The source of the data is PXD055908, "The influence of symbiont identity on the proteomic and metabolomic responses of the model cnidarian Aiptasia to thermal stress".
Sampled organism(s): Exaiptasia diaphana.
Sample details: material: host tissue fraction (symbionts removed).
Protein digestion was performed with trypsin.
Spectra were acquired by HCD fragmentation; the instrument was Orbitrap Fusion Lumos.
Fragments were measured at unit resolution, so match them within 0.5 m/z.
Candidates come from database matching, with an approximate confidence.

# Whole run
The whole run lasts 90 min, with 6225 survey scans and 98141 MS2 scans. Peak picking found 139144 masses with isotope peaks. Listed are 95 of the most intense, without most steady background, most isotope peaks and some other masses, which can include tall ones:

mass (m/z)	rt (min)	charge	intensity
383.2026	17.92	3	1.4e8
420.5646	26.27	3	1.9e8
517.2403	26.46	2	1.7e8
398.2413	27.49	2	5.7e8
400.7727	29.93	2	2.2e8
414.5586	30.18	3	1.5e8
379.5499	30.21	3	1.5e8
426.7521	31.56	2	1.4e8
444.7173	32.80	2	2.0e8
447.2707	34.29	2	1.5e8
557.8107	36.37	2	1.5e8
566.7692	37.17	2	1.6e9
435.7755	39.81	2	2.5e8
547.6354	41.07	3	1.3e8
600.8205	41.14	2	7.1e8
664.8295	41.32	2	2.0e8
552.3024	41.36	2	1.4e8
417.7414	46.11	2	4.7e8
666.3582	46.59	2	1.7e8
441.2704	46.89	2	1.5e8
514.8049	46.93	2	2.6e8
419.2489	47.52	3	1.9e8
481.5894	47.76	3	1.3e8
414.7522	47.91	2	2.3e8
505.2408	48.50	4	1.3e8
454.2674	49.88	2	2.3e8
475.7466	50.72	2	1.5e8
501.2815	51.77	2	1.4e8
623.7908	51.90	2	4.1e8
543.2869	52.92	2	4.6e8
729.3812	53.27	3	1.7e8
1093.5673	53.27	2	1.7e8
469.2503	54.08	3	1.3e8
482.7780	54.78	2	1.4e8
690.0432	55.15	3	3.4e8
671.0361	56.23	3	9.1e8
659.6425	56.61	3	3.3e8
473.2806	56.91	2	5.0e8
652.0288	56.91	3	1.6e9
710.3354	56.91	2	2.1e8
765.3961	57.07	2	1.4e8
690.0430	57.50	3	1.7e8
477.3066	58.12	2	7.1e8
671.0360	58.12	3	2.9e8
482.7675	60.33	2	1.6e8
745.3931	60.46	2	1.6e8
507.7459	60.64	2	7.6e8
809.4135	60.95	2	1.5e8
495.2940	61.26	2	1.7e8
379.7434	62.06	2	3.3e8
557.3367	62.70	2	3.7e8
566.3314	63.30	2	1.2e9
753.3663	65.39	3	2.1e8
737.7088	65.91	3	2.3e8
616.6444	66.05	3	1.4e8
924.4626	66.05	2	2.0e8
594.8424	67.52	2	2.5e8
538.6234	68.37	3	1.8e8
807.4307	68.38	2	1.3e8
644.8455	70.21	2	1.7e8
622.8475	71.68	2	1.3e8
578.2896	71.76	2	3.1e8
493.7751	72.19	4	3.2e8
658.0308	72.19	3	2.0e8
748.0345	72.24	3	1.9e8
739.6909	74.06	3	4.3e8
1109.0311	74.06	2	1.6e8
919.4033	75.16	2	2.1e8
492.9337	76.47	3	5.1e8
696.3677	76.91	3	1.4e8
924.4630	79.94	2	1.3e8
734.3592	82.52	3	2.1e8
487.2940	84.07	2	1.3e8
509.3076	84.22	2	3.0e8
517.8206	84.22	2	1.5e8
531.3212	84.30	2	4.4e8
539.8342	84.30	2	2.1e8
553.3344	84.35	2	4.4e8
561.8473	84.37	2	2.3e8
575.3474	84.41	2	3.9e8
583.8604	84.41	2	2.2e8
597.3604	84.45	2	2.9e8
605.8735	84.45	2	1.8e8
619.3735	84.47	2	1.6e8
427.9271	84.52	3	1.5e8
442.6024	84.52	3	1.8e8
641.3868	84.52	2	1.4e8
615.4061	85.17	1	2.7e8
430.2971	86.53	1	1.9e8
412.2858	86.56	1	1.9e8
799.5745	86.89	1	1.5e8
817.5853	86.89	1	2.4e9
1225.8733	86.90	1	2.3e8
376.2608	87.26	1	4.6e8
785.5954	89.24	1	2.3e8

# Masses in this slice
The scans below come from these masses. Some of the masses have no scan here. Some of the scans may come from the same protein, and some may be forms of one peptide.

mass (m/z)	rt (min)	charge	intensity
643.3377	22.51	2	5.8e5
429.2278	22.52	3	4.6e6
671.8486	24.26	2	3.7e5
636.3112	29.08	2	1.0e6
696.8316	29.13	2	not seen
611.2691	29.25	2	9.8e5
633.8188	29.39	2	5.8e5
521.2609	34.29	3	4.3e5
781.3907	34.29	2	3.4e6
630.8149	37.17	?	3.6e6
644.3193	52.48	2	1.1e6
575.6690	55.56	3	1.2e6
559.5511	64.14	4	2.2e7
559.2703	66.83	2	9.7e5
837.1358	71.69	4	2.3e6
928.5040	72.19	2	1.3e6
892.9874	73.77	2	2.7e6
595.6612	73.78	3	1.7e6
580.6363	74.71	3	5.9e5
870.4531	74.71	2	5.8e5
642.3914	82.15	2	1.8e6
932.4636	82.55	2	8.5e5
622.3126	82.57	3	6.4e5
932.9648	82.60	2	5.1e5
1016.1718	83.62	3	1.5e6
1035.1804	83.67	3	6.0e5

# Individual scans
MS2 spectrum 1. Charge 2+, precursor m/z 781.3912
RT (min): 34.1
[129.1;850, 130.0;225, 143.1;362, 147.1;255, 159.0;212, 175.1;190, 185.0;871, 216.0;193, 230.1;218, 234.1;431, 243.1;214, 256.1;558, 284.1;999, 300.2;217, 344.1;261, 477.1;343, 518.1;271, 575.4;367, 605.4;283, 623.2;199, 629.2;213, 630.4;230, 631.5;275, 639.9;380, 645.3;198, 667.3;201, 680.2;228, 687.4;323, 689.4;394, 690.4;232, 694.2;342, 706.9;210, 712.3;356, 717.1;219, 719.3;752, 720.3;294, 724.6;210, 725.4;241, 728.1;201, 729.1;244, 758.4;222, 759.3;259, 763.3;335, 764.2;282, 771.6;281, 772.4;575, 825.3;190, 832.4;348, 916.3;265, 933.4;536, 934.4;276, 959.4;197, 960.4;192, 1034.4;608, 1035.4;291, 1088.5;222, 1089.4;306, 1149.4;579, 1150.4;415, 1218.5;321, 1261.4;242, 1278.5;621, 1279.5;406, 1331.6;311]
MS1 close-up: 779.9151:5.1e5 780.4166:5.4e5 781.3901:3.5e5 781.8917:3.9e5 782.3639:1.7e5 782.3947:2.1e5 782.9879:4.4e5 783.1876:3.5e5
Assignments:
147.1	y1 +K
234.1	y2 +S
477.1	y4 +NE
605.4	y5 +K
719.3	y6 +N
832.4	y7 +I
933.4	y8 +T
1034.4	y9 +T
1149.4	y10 +D
575.4	y10(2+)
1278.5	y11 +E
639.9	y11(2+)
689.4	y12(2+) +V
185.0	b2 +[+42.0106]-AA
284.1	b3 +V
629.2	b6 +EDT
129.1	y1-H2O
216.0	y2-H2O
916.3	y8-NH3
1261.4	y11-NH3
825.3	b8-H2O
256.1	a3
772.4	precursor-H2O(2+)
720.3	y6+i
934.4	y8+i
1035.4	y9+i
1150.4	y10+i
1279.5	y11+i
Top hit: [+42.0106]-AAVEDTTINKNESK
Est. probability: 99%

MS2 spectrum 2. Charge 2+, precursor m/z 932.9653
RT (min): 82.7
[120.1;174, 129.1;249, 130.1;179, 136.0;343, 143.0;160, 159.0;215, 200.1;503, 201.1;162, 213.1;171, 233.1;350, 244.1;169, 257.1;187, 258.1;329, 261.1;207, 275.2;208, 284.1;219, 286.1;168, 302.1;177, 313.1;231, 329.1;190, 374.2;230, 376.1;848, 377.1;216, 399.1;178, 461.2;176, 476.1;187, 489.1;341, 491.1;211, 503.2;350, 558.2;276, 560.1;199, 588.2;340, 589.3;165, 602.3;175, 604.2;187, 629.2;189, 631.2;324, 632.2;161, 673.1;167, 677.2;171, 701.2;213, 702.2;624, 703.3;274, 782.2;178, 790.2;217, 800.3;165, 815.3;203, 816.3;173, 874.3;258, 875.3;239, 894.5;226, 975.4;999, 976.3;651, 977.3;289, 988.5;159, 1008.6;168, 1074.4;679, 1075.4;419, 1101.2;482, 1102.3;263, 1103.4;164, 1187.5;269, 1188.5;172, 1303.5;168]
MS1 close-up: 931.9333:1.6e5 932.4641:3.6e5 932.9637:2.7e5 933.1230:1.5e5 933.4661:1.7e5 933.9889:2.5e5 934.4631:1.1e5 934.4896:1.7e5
Assignments:
275.2	y2 +QK
374.2	y3 +V
503.2	y4 +E
631.2	y5 +Q
702.2	y6 +A
815.3	y7 +L
975.4	y8 +C[+57.0215]
1074.4	y9 +V
1187.5	y10 +L
302.1	b3 +VSD
399.1	b4 +P
677.2	b6 +YD
790.2	b7 +L
257.1	y2-H2O
159.0	a2
136.0	Imm-Y
632.2	y5+i
703.3	y6+i
976.3	y8+i
1075.4	y9+i
1188.5	y10+i
Top hit: VSDPYDLVC[+57.0215]LAQEVQK via the M+1 peak
Est. probability: 99%

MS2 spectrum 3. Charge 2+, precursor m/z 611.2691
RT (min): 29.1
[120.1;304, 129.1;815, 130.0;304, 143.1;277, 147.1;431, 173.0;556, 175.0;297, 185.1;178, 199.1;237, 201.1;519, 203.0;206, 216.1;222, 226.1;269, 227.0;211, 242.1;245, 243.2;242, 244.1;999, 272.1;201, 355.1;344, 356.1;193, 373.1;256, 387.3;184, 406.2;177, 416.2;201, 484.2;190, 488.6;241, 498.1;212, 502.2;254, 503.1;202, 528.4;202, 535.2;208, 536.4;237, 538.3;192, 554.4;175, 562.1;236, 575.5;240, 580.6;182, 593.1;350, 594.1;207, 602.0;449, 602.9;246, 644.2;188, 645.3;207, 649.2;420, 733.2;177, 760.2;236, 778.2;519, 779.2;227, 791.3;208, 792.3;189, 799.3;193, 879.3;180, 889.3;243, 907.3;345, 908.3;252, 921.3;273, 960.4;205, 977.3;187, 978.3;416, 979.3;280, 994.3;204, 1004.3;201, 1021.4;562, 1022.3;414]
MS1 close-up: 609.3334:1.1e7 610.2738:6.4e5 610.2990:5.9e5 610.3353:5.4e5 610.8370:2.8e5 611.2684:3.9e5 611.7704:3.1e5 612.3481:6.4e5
Assignments:
147.1	y1 +K
244.1	y2 +P
373.1	y3 +E
502.2	y4 +E
649.2	y5 +F
778.2	y6 +E
907.3	y7 +E
1021.4	y8 +N
201.1	b2 +AE
978.3	b8
129.1	y1-H2O
226.1	y2-H2O
355.1	y3-H2O
484.2	y4-H2O
889.3	y7-H2O
1004.3	y8-NH3
173.0	a2
416.2	a4
602.0	precursor-H2O(2+)
120.1	Imm-F
779.2	y6+i
908.3	y7+i
979.3	b8+i
1022.3	y8+i
Top hit: AENEEFEEPK
Est. probability: 99%

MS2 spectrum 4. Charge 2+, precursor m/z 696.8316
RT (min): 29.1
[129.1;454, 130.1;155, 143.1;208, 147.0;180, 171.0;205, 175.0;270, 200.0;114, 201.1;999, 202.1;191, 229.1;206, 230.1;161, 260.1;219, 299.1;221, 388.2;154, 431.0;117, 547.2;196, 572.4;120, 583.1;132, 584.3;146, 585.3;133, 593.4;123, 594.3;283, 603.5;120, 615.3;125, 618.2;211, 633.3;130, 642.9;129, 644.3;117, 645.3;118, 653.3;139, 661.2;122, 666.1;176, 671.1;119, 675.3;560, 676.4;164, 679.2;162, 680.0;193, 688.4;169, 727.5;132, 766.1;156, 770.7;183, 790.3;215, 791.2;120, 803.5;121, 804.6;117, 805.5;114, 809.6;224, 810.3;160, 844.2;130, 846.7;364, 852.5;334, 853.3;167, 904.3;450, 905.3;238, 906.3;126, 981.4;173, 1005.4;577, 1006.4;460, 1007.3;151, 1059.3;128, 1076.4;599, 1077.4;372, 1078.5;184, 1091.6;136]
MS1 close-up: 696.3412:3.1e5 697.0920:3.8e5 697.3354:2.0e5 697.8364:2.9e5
Assignments:
175.0	y1 +R
547.2	y4 +C[+57.0215]LV
618.2	y5 +A
675.3	y6 +G
790.3	y7 +D
904.3	y8 +N
1005.4	y9 +T
1076.4	y10 +A
653.3	y12(2+) +TQ
388.2	b4
171.0	b2-H2O
299.1	b3-H2O
676.4	y6+i
791.2	y7+i
905.3	y8+i
1077.4	y10+i
Top hit: STQATNDGAC[+57.0215]LVR
Est. probability: 99%

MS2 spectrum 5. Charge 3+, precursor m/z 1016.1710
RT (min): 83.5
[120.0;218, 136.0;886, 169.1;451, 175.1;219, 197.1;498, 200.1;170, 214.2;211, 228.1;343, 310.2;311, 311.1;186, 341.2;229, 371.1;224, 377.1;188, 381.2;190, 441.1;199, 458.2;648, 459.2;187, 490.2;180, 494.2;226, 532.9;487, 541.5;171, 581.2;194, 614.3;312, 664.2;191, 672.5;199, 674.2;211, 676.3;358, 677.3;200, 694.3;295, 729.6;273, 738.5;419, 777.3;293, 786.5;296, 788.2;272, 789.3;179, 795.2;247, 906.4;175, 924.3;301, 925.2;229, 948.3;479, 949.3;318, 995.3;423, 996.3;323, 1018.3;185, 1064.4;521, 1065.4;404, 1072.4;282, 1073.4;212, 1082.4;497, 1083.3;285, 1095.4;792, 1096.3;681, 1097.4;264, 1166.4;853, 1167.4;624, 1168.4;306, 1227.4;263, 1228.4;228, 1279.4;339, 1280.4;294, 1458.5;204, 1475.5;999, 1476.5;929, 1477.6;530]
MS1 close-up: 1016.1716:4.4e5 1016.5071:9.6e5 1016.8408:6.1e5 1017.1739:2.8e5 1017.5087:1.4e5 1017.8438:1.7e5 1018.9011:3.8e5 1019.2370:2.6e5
Assignments:
175.1	y1 +R
371.1	y3 +PV
458.2	y4 +S
674.2	y6 +TD
788.2	y7 +N
948.3	y8 +C[+57.0215]
1095.4	y9 +F
1166.4	y10 +A
1279.4	y11 +I
1475.5	y13 +PV
738.5	y13(2+)
494.2	b4
581.2	b5 +S
694.3	b6 +I
924.3	b8 +TE
995.3	b9 +A
1082.4	b10 +S
1458.5	b13 +YVN
441.1	y4-NH3
676.3	b6-H2O
906.4	b8-H2O
1064.4	b10-H2O
1227.4	b11-H2O
777.3	b7-H2O or b14-H2O(2+)
795.2	b7 or y14(2+)
120.0	Imm-F
136.0	Imm-Y
459.2	y4+i
677.3	b6-H2O+i
789.3	y7+i
925.2	b8+i
949.3	y8+i
996.3	b9+i
1065.4	b10-H2O+i
1083.3	b10+i
1096.3	y9+i
1167.4	y10+i
1280.4	y11+i
1476.5	y13+i
Top hit: IDHQSITEASYVNIPVIAFC[+57.0215]NTDSPVR
Est. probability: 99%

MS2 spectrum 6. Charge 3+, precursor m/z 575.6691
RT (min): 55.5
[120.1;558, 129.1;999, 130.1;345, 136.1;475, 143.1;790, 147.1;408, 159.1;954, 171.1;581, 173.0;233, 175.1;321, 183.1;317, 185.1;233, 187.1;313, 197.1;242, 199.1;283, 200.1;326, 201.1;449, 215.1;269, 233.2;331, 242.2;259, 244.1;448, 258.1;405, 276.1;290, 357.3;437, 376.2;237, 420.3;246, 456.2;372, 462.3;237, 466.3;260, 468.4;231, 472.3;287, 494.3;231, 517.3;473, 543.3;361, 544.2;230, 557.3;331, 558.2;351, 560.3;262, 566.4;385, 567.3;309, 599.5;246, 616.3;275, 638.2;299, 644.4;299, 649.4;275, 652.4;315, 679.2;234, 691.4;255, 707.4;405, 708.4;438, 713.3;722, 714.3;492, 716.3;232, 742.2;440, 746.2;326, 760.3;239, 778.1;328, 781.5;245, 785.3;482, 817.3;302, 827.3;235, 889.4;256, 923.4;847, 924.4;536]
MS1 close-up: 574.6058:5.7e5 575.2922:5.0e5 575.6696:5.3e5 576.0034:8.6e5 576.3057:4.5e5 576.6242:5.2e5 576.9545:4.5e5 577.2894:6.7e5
Assignments:
175.1	y1 +R
173.0	y3(2+) +VA
517.3	y5 +AT
616.3	y6 +V
713.3	y7 +P
923.4	y9 +PI
462.3	y9(2+)
649.4	y12(2+) +VM[+15.9949]K
742.2	y13(2+) +W
778.1	y14(2+) +A
171.1	b2 +VA
242.2	b3 +A
143.1	a2
159.1	Imm-W
924.4	y9+i
Top hit: VAAWVM[+15.9949]KPIPVATVAR
Est. probability: 99%

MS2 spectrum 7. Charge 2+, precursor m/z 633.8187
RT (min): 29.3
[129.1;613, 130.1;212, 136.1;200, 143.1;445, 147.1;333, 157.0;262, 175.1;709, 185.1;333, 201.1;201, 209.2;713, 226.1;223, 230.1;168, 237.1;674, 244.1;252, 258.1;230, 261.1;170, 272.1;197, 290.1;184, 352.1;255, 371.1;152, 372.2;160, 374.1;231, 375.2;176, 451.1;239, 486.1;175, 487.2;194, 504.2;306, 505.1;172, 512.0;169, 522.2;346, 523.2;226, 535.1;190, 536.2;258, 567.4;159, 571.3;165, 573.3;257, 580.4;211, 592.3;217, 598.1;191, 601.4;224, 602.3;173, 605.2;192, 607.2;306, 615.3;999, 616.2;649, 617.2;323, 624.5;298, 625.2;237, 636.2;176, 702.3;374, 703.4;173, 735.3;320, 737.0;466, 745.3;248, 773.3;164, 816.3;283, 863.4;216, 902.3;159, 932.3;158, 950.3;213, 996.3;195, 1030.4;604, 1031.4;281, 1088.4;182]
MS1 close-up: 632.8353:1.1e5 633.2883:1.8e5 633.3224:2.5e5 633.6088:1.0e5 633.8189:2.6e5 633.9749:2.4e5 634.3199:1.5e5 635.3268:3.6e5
Assignments:
147.1	y1 +K
261.1	y2 +N
375.2	y3 +N
535.1	y4 +C[+57.0215]
745.3	y6 +IP
816.3	y7 +A
1030.4	y9 +DV
237.1	b2 +HV
352.1	b3 +D
451.1	b4 +V
522.2	b5 +A
129.1	y1-H2O
244.1	y2-NH3
209.2	a2
504.2	b5-H2O or b9(2+)
1031.4	y9+i
Top hit: HVDVAIPC[+57.0215]NNK
Est. probability: 99%

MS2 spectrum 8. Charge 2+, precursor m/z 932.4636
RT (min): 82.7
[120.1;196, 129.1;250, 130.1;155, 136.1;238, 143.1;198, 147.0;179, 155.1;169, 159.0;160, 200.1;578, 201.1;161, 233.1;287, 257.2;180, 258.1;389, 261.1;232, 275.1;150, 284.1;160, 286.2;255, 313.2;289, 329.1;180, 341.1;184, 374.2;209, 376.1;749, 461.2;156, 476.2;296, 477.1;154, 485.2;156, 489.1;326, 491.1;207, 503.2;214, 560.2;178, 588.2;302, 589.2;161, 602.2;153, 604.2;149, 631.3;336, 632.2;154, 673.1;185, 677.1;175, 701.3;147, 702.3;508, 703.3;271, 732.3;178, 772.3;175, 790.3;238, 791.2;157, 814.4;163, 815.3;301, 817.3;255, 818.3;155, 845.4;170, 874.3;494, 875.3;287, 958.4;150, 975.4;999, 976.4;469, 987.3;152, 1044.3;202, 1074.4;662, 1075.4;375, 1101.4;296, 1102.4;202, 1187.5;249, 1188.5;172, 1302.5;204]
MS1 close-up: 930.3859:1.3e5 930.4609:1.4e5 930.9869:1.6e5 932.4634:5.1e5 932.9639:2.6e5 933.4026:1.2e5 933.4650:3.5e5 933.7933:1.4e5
Assignments:
147.0	y1 +K
275.1	y2 +Q
374.2	y3 +V
503.2	y4 +E
631.3	y5 +Q
702.3	y6 +A
815.3	y7 +L
975.4	y8 +C[+57.0215]
1074.4	y9 +V
1187.5	y10 +L
1302.5	y11 +D
677.1	b6
790.3	b7 +L
485.2	y4-H2O
958.4	y8-NH3
772.3	b7-H2O
159.0	a2
136.1	Imm-Y
632.2	y5+i
703.3	y6+i
791.2	b7+i
976.4	y8+i
1075.4	y9+i
1188.5	y10+i
Top hit: VSDPYDLVC[+57.0215]LAQEVQK
Est. probability: 99%

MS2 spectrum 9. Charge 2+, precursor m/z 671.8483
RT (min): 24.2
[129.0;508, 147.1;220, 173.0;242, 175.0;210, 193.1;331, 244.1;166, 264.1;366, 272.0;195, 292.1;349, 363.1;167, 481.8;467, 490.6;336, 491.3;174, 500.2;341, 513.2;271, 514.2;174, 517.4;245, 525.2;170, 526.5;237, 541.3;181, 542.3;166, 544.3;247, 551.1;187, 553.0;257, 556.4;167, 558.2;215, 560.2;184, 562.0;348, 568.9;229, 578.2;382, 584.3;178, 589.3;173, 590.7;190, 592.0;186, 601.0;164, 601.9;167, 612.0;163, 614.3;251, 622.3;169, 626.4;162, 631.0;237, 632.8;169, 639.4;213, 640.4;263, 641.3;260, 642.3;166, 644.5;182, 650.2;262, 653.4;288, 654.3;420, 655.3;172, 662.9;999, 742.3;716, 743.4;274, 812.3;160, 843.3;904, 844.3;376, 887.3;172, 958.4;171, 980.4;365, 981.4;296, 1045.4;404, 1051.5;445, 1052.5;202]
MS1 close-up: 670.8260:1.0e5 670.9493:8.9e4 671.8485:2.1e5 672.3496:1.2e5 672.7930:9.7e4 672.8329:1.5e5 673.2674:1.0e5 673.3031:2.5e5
Assignments:
175.0	y1 +R
513.2	y5
614.3	y6 +T
742.3	y8 +GA
843.3	y9 +T
980.4	y10 +H
490.6	y10(2+)
1051.5	y11 +A
526.5	y11(2+)
562.0	y12(2+) +A
292.1	b2 +[+57.0215]-YA
363.1	b3 +A
500.2	b4 +H
556.4	b11(2+)
812.3	b8-H2O
193.1	a1
264.1	a2
662.9	precursor-H2O(2+)
743.4	y8+i
844.3	y9+i
1052.5	y11+i
Top hit: [+57.0215]-YAAHTGATPIAGR
Est. probability: 65%

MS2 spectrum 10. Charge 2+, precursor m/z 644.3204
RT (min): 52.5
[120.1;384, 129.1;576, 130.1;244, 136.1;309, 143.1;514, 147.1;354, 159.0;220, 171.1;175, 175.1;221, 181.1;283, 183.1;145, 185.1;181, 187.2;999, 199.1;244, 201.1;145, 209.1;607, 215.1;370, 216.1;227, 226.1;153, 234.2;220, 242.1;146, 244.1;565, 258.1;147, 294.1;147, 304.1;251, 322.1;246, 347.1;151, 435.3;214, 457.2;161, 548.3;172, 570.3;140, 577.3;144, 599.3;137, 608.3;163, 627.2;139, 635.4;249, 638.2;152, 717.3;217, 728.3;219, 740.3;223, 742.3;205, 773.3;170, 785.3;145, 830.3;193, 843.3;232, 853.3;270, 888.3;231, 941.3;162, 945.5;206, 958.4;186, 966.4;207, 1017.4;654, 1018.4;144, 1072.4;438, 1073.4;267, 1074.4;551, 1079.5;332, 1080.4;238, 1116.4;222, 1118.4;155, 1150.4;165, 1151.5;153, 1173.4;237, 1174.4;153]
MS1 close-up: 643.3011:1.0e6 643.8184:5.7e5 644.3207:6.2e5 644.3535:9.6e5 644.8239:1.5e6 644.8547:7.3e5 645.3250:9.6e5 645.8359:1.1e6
Assignments:
147.1	y1 +K
294.1	y2 +F
457.2	y3 +Y
322.1	y5(2+) +GE
742.3	y6 +V
843.3	y7 +T
958.4	y8 +D
1072.4	y9 +N
1173.4	y10 +T
215.1	b2 +IT
830.3	b8
941.3	y8-NH3
627.2	b6-NH3
187.2	a2
120.1	Imm-F
136.1	Imm-Y
1073.4	y9+i
1174.4	y10+i
Top hit: ITNDTVGEYFK via the M+1 peak
Est. probability: 99%

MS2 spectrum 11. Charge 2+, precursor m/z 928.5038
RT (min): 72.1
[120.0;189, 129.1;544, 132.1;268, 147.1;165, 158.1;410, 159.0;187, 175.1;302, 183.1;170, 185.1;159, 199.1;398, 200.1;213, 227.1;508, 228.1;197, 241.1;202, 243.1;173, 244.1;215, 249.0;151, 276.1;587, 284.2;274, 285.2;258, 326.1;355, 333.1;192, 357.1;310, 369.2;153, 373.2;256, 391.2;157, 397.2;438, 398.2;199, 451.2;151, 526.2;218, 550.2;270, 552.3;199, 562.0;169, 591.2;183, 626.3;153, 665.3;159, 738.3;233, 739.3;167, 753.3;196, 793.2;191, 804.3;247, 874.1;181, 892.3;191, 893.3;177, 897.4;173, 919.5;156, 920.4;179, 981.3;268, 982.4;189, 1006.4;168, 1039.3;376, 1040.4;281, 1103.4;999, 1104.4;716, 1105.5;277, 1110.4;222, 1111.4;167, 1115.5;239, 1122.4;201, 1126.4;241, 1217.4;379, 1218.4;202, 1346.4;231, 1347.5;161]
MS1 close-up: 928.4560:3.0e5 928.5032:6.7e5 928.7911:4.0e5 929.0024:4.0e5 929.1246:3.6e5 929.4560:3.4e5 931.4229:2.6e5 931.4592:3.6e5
Assignments:
175.1	y1 +R
333.1	y3 +SA
804.3	y7
1006.4	y9 +SD
1103.4	y10 +P
552.3	y10(2+)
1217.4	y11 +N
1346.4	y12 +E
227.1	b2 +II
326.1	b3 +V
397.2	b4 +A
753.3	b7 +IEN
158.1	y1-NH3
920.4	b9-NH3
199.1	a2
369.2	a4
1104.4	y10+i
1218.4	y11+i
1347.5	y12+i
Top hit: IIVAIENPSDVC[+57.0215]VISAR
Est. probability: 99%

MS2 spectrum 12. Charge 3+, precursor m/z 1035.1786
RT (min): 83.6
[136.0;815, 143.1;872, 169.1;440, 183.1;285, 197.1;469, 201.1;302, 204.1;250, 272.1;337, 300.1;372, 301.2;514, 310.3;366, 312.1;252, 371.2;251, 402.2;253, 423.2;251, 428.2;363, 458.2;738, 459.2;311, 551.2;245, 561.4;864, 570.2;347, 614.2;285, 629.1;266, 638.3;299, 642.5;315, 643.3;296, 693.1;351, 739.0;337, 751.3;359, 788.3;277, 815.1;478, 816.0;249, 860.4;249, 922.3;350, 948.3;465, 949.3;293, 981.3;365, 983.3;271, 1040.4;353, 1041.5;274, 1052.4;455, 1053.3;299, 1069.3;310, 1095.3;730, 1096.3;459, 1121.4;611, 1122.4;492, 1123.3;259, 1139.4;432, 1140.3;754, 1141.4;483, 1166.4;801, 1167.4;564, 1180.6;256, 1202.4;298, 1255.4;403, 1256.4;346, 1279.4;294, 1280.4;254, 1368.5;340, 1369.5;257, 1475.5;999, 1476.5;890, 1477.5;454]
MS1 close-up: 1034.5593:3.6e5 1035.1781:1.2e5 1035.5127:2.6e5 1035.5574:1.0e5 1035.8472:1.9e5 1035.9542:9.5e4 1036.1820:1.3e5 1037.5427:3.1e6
Assignments:
371.2	y3 +PVR
458.2	y4 +S
788.3	y7 +NTD
948.3	y8 +C[+57.0215]
1095.3	y9 +F
1166.4	y10 +A
1279.4	y11 +I
1475.5	y13 +PV
983.3	y17(2+)
423.2	b3 +[+57.0215]-IDH
551.2	b4 +Q
638.3	b5 +S
751.3	b6 +I
981.3	b8 +TE
1052.4	b9 +A
1139.4	b10 +S
570.2	b10(2+)
815.1	b14(2+)
1121.4	b10-H2O
143.1	a1
136.0	Imm-Y
459.2	y4+i
949.3	y8+i
1053.3	b9+i
1096.3	y9+i
1122.4	b10-H2O+i
1167.4	y10+i
1280.4	y11+i
1476.5	y13+i
Top hit: [+57.0215]-IDHQSITEASYVNIPVIAFC[+57.0215]NTDSPVR
Est. probability: 45%
Next best: IDH[+57.0215]QSITEASYVNIPVIAFC[+57.0215]NTDSPVR (prob. 20%); ID[+57.0215]HQSITEASYVNIPVIAFC[+57.0215]NTDSPVR (prob. 10%)
Localization is not certain.

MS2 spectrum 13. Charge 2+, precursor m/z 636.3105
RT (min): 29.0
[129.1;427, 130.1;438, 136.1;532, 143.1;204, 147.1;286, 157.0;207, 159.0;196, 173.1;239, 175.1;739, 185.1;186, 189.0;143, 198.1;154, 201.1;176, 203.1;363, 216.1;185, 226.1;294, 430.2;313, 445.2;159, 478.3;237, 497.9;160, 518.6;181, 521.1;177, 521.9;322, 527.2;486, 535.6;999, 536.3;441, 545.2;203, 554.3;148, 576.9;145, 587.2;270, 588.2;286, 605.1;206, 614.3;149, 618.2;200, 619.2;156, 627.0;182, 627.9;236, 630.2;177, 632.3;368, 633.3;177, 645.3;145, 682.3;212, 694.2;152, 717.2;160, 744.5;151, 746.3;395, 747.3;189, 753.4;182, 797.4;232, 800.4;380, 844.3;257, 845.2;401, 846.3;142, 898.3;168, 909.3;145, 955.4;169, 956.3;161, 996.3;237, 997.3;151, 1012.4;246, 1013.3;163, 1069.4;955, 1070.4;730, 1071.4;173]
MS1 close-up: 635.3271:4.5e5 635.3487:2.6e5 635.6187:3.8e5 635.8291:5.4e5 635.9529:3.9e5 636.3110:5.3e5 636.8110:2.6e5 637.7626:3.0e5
Assignments:
147.1	y1 +K
682.3	y6
797.4	y7 +D
898.3	y8 +T
955.4	y9 +G
478.3	y9(2+)
1069.4	y11 +GG
535.6	y11(2+)
203.1	b2 +TT
129.1	y1-H2O
185.1	b2-H2O
175.1	a2
1012.4	b11 or y10
136.1	Imm-Y
1070.4	y11+i
Top hit: TTGGGTDTSYALK
Est. probability: 99%

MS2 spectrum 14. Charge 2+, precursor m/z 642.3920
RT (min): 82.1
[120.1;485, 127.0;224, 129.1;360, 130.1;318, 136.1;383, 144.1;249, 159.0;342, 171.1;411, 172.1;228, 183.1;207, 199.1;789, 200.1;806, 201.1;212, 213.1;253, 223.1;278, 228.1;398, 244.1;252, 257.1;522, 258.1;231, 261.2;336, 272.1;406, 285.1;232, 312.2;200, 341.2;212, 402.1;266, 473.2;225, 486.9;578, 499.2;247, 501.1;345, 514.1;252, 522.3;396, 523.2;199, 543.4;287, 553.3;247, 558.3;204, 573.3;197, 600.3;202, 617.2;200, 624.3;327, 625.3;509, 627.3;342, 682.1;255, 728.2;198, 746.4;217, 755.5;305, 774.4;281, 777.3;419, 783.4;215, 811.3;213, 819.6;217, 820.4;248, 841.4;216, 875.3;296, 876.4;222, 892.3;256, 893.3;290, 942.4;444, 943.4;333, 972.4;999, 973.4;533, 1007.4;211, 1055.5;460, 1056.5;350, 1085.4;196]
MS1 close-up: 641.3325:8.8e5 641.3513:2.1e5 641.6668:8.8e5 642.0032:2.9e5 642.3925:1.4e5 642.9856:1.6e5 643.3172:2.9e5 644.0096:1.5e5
Assignments:
272.1	y2 +PR
514.1	y4 +LE
627.3	y5 +I
774.4	y6 +F
875.3	y7 +T
972.4	y8 +P
486.9	y8(2+)
1085.4	y9 +L
543.4	y9(2+)
199.1	b2 +VV
312.2	b3 +L
171.1	a2
120.1	Imm-F
973.4	y8+i
Top hit: VVLPTFILEPR
Est. probability: 90%

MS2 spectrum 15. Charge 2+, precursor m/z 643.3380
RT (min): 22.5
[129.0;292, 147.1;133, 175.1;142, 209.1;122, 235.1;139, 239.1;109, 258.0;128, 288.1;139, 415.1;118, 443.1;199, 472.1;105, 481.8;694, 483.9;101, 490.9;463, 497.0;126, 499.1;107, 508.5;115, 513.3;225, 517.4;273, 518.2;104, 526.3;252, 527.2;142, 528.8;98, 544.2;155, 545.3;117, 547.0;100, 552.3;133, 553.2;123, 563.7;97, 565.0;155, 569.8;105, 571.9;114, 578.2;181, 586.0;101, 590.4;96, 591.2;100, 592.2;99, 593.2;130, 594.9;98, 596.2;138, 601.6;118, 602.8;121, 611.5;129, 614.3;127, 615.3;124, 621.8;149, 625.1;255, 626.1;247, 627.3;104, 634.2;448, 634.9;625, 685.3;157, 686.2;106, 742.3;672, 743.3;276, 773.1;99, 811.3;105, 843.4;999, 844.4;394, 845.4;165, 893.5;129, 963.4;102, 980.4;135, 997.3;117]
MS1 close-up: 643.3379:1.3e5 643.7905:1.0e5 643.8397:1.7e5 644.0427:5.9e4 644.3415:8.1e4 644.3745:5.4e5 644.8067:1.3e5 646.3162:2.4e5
Assignments:
175.1	y1 +R
513.3	y5
614.3	y6 +T
685.3	y7 +A
742.3	y8 +G
843.4	y9 +T
980.4	y10 +H
490.9	y10(2+)
235.1	b2 +YA
443.1	b4 +AH
544.2	b5 +T
963.4	y10-NH3
481.8	y10-H2O(2+)
288.1	b3-H2O
415.1	a4
526.3	b5-H2O or y11(2+)
634.2	precursor-H2O(2+)
743.3	y8+i
844.4	y9+i
Top hit: YAAHTGATPIAGR
Est. probability: 99%

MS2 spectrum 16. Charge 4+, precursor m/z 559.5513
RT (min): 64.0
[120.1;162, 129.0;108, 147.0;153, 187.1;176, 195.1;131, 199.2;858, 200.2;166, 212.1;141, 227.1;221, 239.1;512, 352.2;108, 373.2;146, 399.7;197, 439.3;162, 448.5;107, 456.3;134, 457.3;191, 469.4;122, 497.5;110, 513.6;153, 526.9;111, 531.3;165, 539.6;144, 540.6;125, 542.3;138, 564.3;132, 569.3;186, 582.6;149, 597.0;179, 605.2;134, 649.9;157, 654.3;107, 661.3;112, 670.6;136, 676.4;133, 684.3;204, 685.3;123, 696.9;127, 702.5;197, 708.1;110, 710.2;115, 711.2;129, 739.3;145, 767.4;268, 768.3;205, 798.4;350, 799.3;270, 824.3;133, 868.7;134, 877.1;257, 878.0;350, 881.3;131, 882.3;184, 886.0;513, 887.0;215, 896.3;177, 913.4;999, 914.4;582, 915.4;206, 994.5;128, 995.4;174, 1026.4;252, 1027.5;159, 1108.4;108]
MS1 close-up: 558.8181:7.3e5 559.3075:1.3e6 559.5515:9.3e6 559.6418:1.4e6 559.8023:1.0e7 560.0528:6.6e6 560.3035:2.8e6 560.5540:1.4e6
Assignments:
147.0	y1 +K
711.2	y6
798.4	y7 +S
399.7	y7(2+)
913.4	y8 +D
1026.4	y9 +L
513.6	y9(2+)
684.3	b5
605.2	b10(2+)
129.0	y1-H2O
896.3	y8-NH3
914.4	y8+i
1027.5	y9+i
Top hit: [+57.0215]-C[+57.0215]KKPIDLAIILDSSRSM[+15.9949]SK
Est. probability: 55%
Next best: ALNLSPTHEVFLDLINSSHK (prob. 10%); C[+57.0215]KKPID[+57.0215]LAIILDSSRSM[+15.9949]SK (prob. 5%)

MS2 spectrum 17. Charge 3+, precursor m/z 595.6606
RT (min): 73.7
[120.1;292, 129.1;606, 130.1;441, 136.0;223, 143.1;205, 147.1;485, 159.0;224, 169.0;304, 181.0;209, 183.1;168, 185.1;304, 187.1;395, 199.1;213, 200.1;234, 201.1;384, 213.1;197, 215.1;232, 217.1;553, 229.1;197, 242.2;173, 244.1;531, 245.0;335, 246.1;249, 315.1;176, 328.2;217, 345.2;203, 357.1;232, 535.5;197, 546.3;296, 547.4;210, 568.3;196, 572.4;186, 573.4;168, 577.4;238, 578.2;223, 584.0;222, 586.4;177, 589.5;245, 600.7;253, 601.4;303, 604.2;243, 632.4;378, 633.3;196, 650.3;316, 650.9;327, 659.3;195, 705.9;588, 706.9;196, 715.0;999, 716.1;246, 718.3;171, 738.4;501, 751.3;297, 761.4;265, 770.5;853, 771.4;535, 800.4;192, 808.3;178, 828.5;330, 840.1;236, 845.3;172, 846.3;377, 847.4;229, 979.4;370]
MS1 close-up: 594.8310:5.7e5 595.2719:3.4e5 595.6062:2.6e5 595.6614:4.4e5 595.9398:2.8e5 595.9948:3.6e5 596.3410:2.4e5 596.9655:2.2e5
Assignments:
147.1	y1 +K
246.1	y2 +V
345.2	y3 +V
718.3	y6 +EED
846.3	y7 +K
600.7	y10(2+) +LQL
650.3	y11(2+) +V
715.0	y12(2+) +E
800.4	y14(2+) +GL
828.5	y15(2+) +G
187.1	b2 +[+42.0106]-SG
244.1	b3 +G
357.1	b4 +L
770.5	b14(2+)
129.1	y1-H2O
229.1	y2-NH3
328.2	y3-NH3
169.0	b2-H2O
761.4	b14-H2O(2+)
159.0	a2
847.4	y7+i
Top hit: [+42.0106]-SGGLEVLQLKEEDVVK
Est. probability: 99%

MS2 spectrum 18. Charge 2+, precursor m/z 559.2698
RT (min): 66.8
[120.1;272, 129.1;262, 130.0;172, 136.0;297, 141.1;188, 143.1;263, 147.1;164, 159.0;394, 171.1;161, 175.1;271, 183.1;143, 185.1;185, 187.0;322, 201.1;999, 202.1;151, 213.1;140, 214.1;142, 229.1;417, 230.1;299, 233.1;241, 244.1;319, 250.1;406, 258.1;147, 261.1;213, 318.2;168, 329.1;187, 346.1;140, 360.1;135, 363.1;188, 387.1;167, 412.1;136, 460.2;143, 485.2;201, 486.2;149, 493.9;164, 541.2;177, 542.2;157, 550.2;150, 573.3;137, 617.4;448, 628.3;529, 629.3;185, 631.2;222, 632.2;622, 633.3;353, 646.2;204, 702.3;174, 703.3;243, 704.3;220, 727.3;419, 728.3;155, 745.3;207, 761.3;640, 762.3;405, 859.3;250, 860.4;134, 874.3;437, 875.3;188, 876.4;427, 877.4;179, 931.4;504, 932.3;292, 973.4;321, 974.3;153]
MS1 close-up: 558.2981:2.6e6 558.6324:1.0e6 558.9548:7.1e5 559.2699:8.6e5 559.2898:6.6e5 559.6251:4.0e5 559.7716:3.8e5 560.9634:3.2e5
Assignments:
175.1	y1 +R
485.2	y3 +FY
632.2	y4 +F
761.3	y5 +E
874.3	y6 +L
931.4	y7 +G
187.0	b2 +GE
244.1	b3 +G
159.0	a2
329.1	a4
550.2	precursor-H2O(2+)
120.1	Imm-F
136.0	Imm-Y
762.3	y5+i
875.3	y6+i
932.3	y7+i
Top hit: GEGLEFFYR
Est. probability: 98%

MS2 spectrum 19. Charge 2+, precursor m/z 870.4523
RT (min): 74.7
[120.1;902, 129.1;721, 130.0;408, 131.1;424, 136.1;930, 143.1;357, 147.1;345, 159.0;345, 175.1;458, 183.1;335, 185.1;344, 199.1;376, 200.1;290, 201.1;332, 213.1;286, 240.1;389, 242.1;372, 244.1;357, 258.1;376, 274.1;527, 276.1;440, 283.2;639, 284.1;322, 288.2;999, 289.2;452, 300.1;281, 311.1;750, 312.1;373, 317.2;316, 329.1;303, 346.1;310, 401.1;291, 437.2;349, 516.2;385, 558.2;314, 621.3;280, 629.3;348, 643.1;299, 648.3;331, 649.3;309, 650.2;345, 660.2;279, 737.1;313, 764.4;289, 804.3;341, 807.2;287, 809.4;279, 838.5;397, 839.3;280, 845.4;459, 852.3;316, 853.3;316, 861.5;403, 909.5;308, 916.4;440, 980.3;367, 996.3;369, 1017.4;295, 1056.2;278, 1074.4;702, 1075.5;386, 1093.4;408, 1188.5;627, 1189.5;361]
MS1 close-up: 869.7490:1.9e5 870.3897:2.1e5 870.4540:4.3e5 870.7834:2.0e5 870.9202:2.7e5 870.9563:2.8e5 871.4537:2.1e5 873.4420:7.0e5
Assignments:
175.1	y1 +R
288.2	y2 +L
516.2	y4 +ID
629.3	y5 +I
845.4	y7 +SE
916.4	y8 +A
1017.4	y9 +T
1074.4	y10 +G
1188.5	y11 +N
311.1	b2 +YF
807.2	b7-NH3
1093.4	b10-H2O
283.2	a2
861.5	precursor-H2O(2+)
120.1	Imm-F
1075.5	y10+i
1189.5	y11+i
Top hit: YFIQNGTASEIIDLR
Est. probability: 99%

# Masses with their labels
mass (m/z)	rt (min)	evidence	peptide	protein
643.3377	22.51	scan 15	YAAHTGATPIAGR	Small ribosomal subunit protein uS2 (A0A913XE13)
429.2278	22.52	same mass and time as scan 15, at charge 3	YAAHTGATPIAGR	Small ribosomal subunit protein uS2 (A0A913XE13)
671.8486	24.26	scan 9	[+57.0215]-YAAHTGATPIAGR (uncertain)	Small ribosomal subunit protein uS2 (A0A913XE13), if the peptide is right
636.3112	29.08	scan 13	TTGGGTDTSYALK	VWFA domain-containing protein (A0A913XRD4)
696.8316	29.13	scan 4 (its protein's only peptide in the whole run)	STQATNDGAC[+57.0215]LVR	F5/8 type C domain-containing protein (A0A913YHN7) (rests on one peptide)
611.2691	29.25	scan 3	AENEEFEEPK	Death-associated protein 1 (A0A913XNG4)
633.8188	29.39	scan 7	HVDVAIPC[+57.0215]NNK	Small ribosomal subunit protein uS2 (A0A913XE13)
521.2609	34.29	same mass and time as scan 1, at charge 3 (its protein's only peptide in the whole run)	[+42.0106]-AAVEDTTINKNESK	Uncharacterized protein (A0A913Y8E1) (rests on one peptide)
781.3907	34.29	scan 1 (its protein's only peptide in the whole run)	[+42.0106]-AAVEDTTINKNESK	Uncharacterized protein (A0A913Y8E1) (rests on one peptide)
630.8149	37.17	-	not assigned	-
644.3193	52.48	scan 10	ITNDTVGEYFK via the M+1 peak	Protein HTATIP2 (A0A913XL43)
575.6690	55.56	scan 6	VAAWVM[+15.9949]KPIPVATVAR	Protein HTATIP2 (A0A913XL43)
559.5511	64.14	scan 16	[+57.0215]-C[+57.0215]KKPIDLAIILDSSRSM[+15.9949]SK (uncertain)	VWFA domain-containing protein (A0A913XRD4), if the peptide is right
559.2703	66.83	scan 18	GEGLEFFYR	Uncharacterized protein (A0A913XAC3)
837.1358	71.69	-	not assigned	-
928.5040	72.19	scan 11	IIVAIENPSDVC[+57.0215]VISAR	Small ribosomal subunit protein uS2 (A0A913XE13)
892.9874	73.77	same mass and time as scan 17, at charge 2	[+42.0106]-SGGLEVLQLKEEDVVK	Small ribosomal subunit protein uS2 (A0A913XE13)
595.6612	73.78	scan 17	[+42.0106]-SGGLEVLQLKEEDVVK	Small ribosomal subunit protein uS2 (A0A913XE13)
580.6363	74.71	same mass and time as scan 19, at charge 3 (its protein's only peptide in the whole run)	YFIQNGTASEIIDLR	Uncharacterized protein (A0A913XMP7) (rests on one peptide)
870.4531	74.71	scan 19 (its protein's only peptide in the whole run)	YFIQNGTASEIIDLR	Uncharacterized protein (A0A913XMP7) (rests on one peptide)
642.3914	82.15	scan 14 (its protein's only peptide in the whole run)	VVLPTFILEPR	Oxysterol-binding protein (A0A913YQ19) (rests on one peptide)
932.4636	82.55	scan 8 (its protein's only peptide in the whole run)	VSDPYDLVC[+57.0215]LAQEVQK	Uncharacterized protein (A0A913WPI6) (rests on one peptide)
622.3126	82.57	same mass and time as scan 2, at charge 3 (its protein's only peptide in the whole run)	VSDPYDLVC[+57.0215]LAQEVQK via the M+1 peak	Uncharacterized protein (A0A913WPI6) (rests on one peptide)
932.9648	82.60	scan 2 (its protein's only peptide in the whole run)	VSDPYDLVC[+57.0215]LAQEVQK via the M+1 peak	Uncharacterized protein (A0A913WPI6) (rests on one peptide)
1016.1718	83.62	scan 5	IDHQSITEASYVNIPVIAFC[+57.0215]NTDSPVR	Small ribosomal subunit protein uS2 (A0A913XE13)
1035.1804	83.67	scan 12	[+57.0215]-IDHQSITEASYVNIPVIAFC[+57.0215]NTDSPVR (only a guess)	Small ribosomal subunit protein uS2 (A0A913XE13), if the peptide is right

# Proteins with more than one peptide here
- Scans 5, 7, 11, 15 and 17: 5 peptides of Small ribosomal subunit protein uS2 (A0A913XE13). These scans cover residues 2-17, 64-80, 90-102 and 129-166 of its 324 residues. Scans 9 and 12 may belong here too.
- Scans 6 and 10: 2 peptides of Protein HTATIP2 (A0A913XL43). These scans cover residues 86-96 and 196-211 of its 246 residues.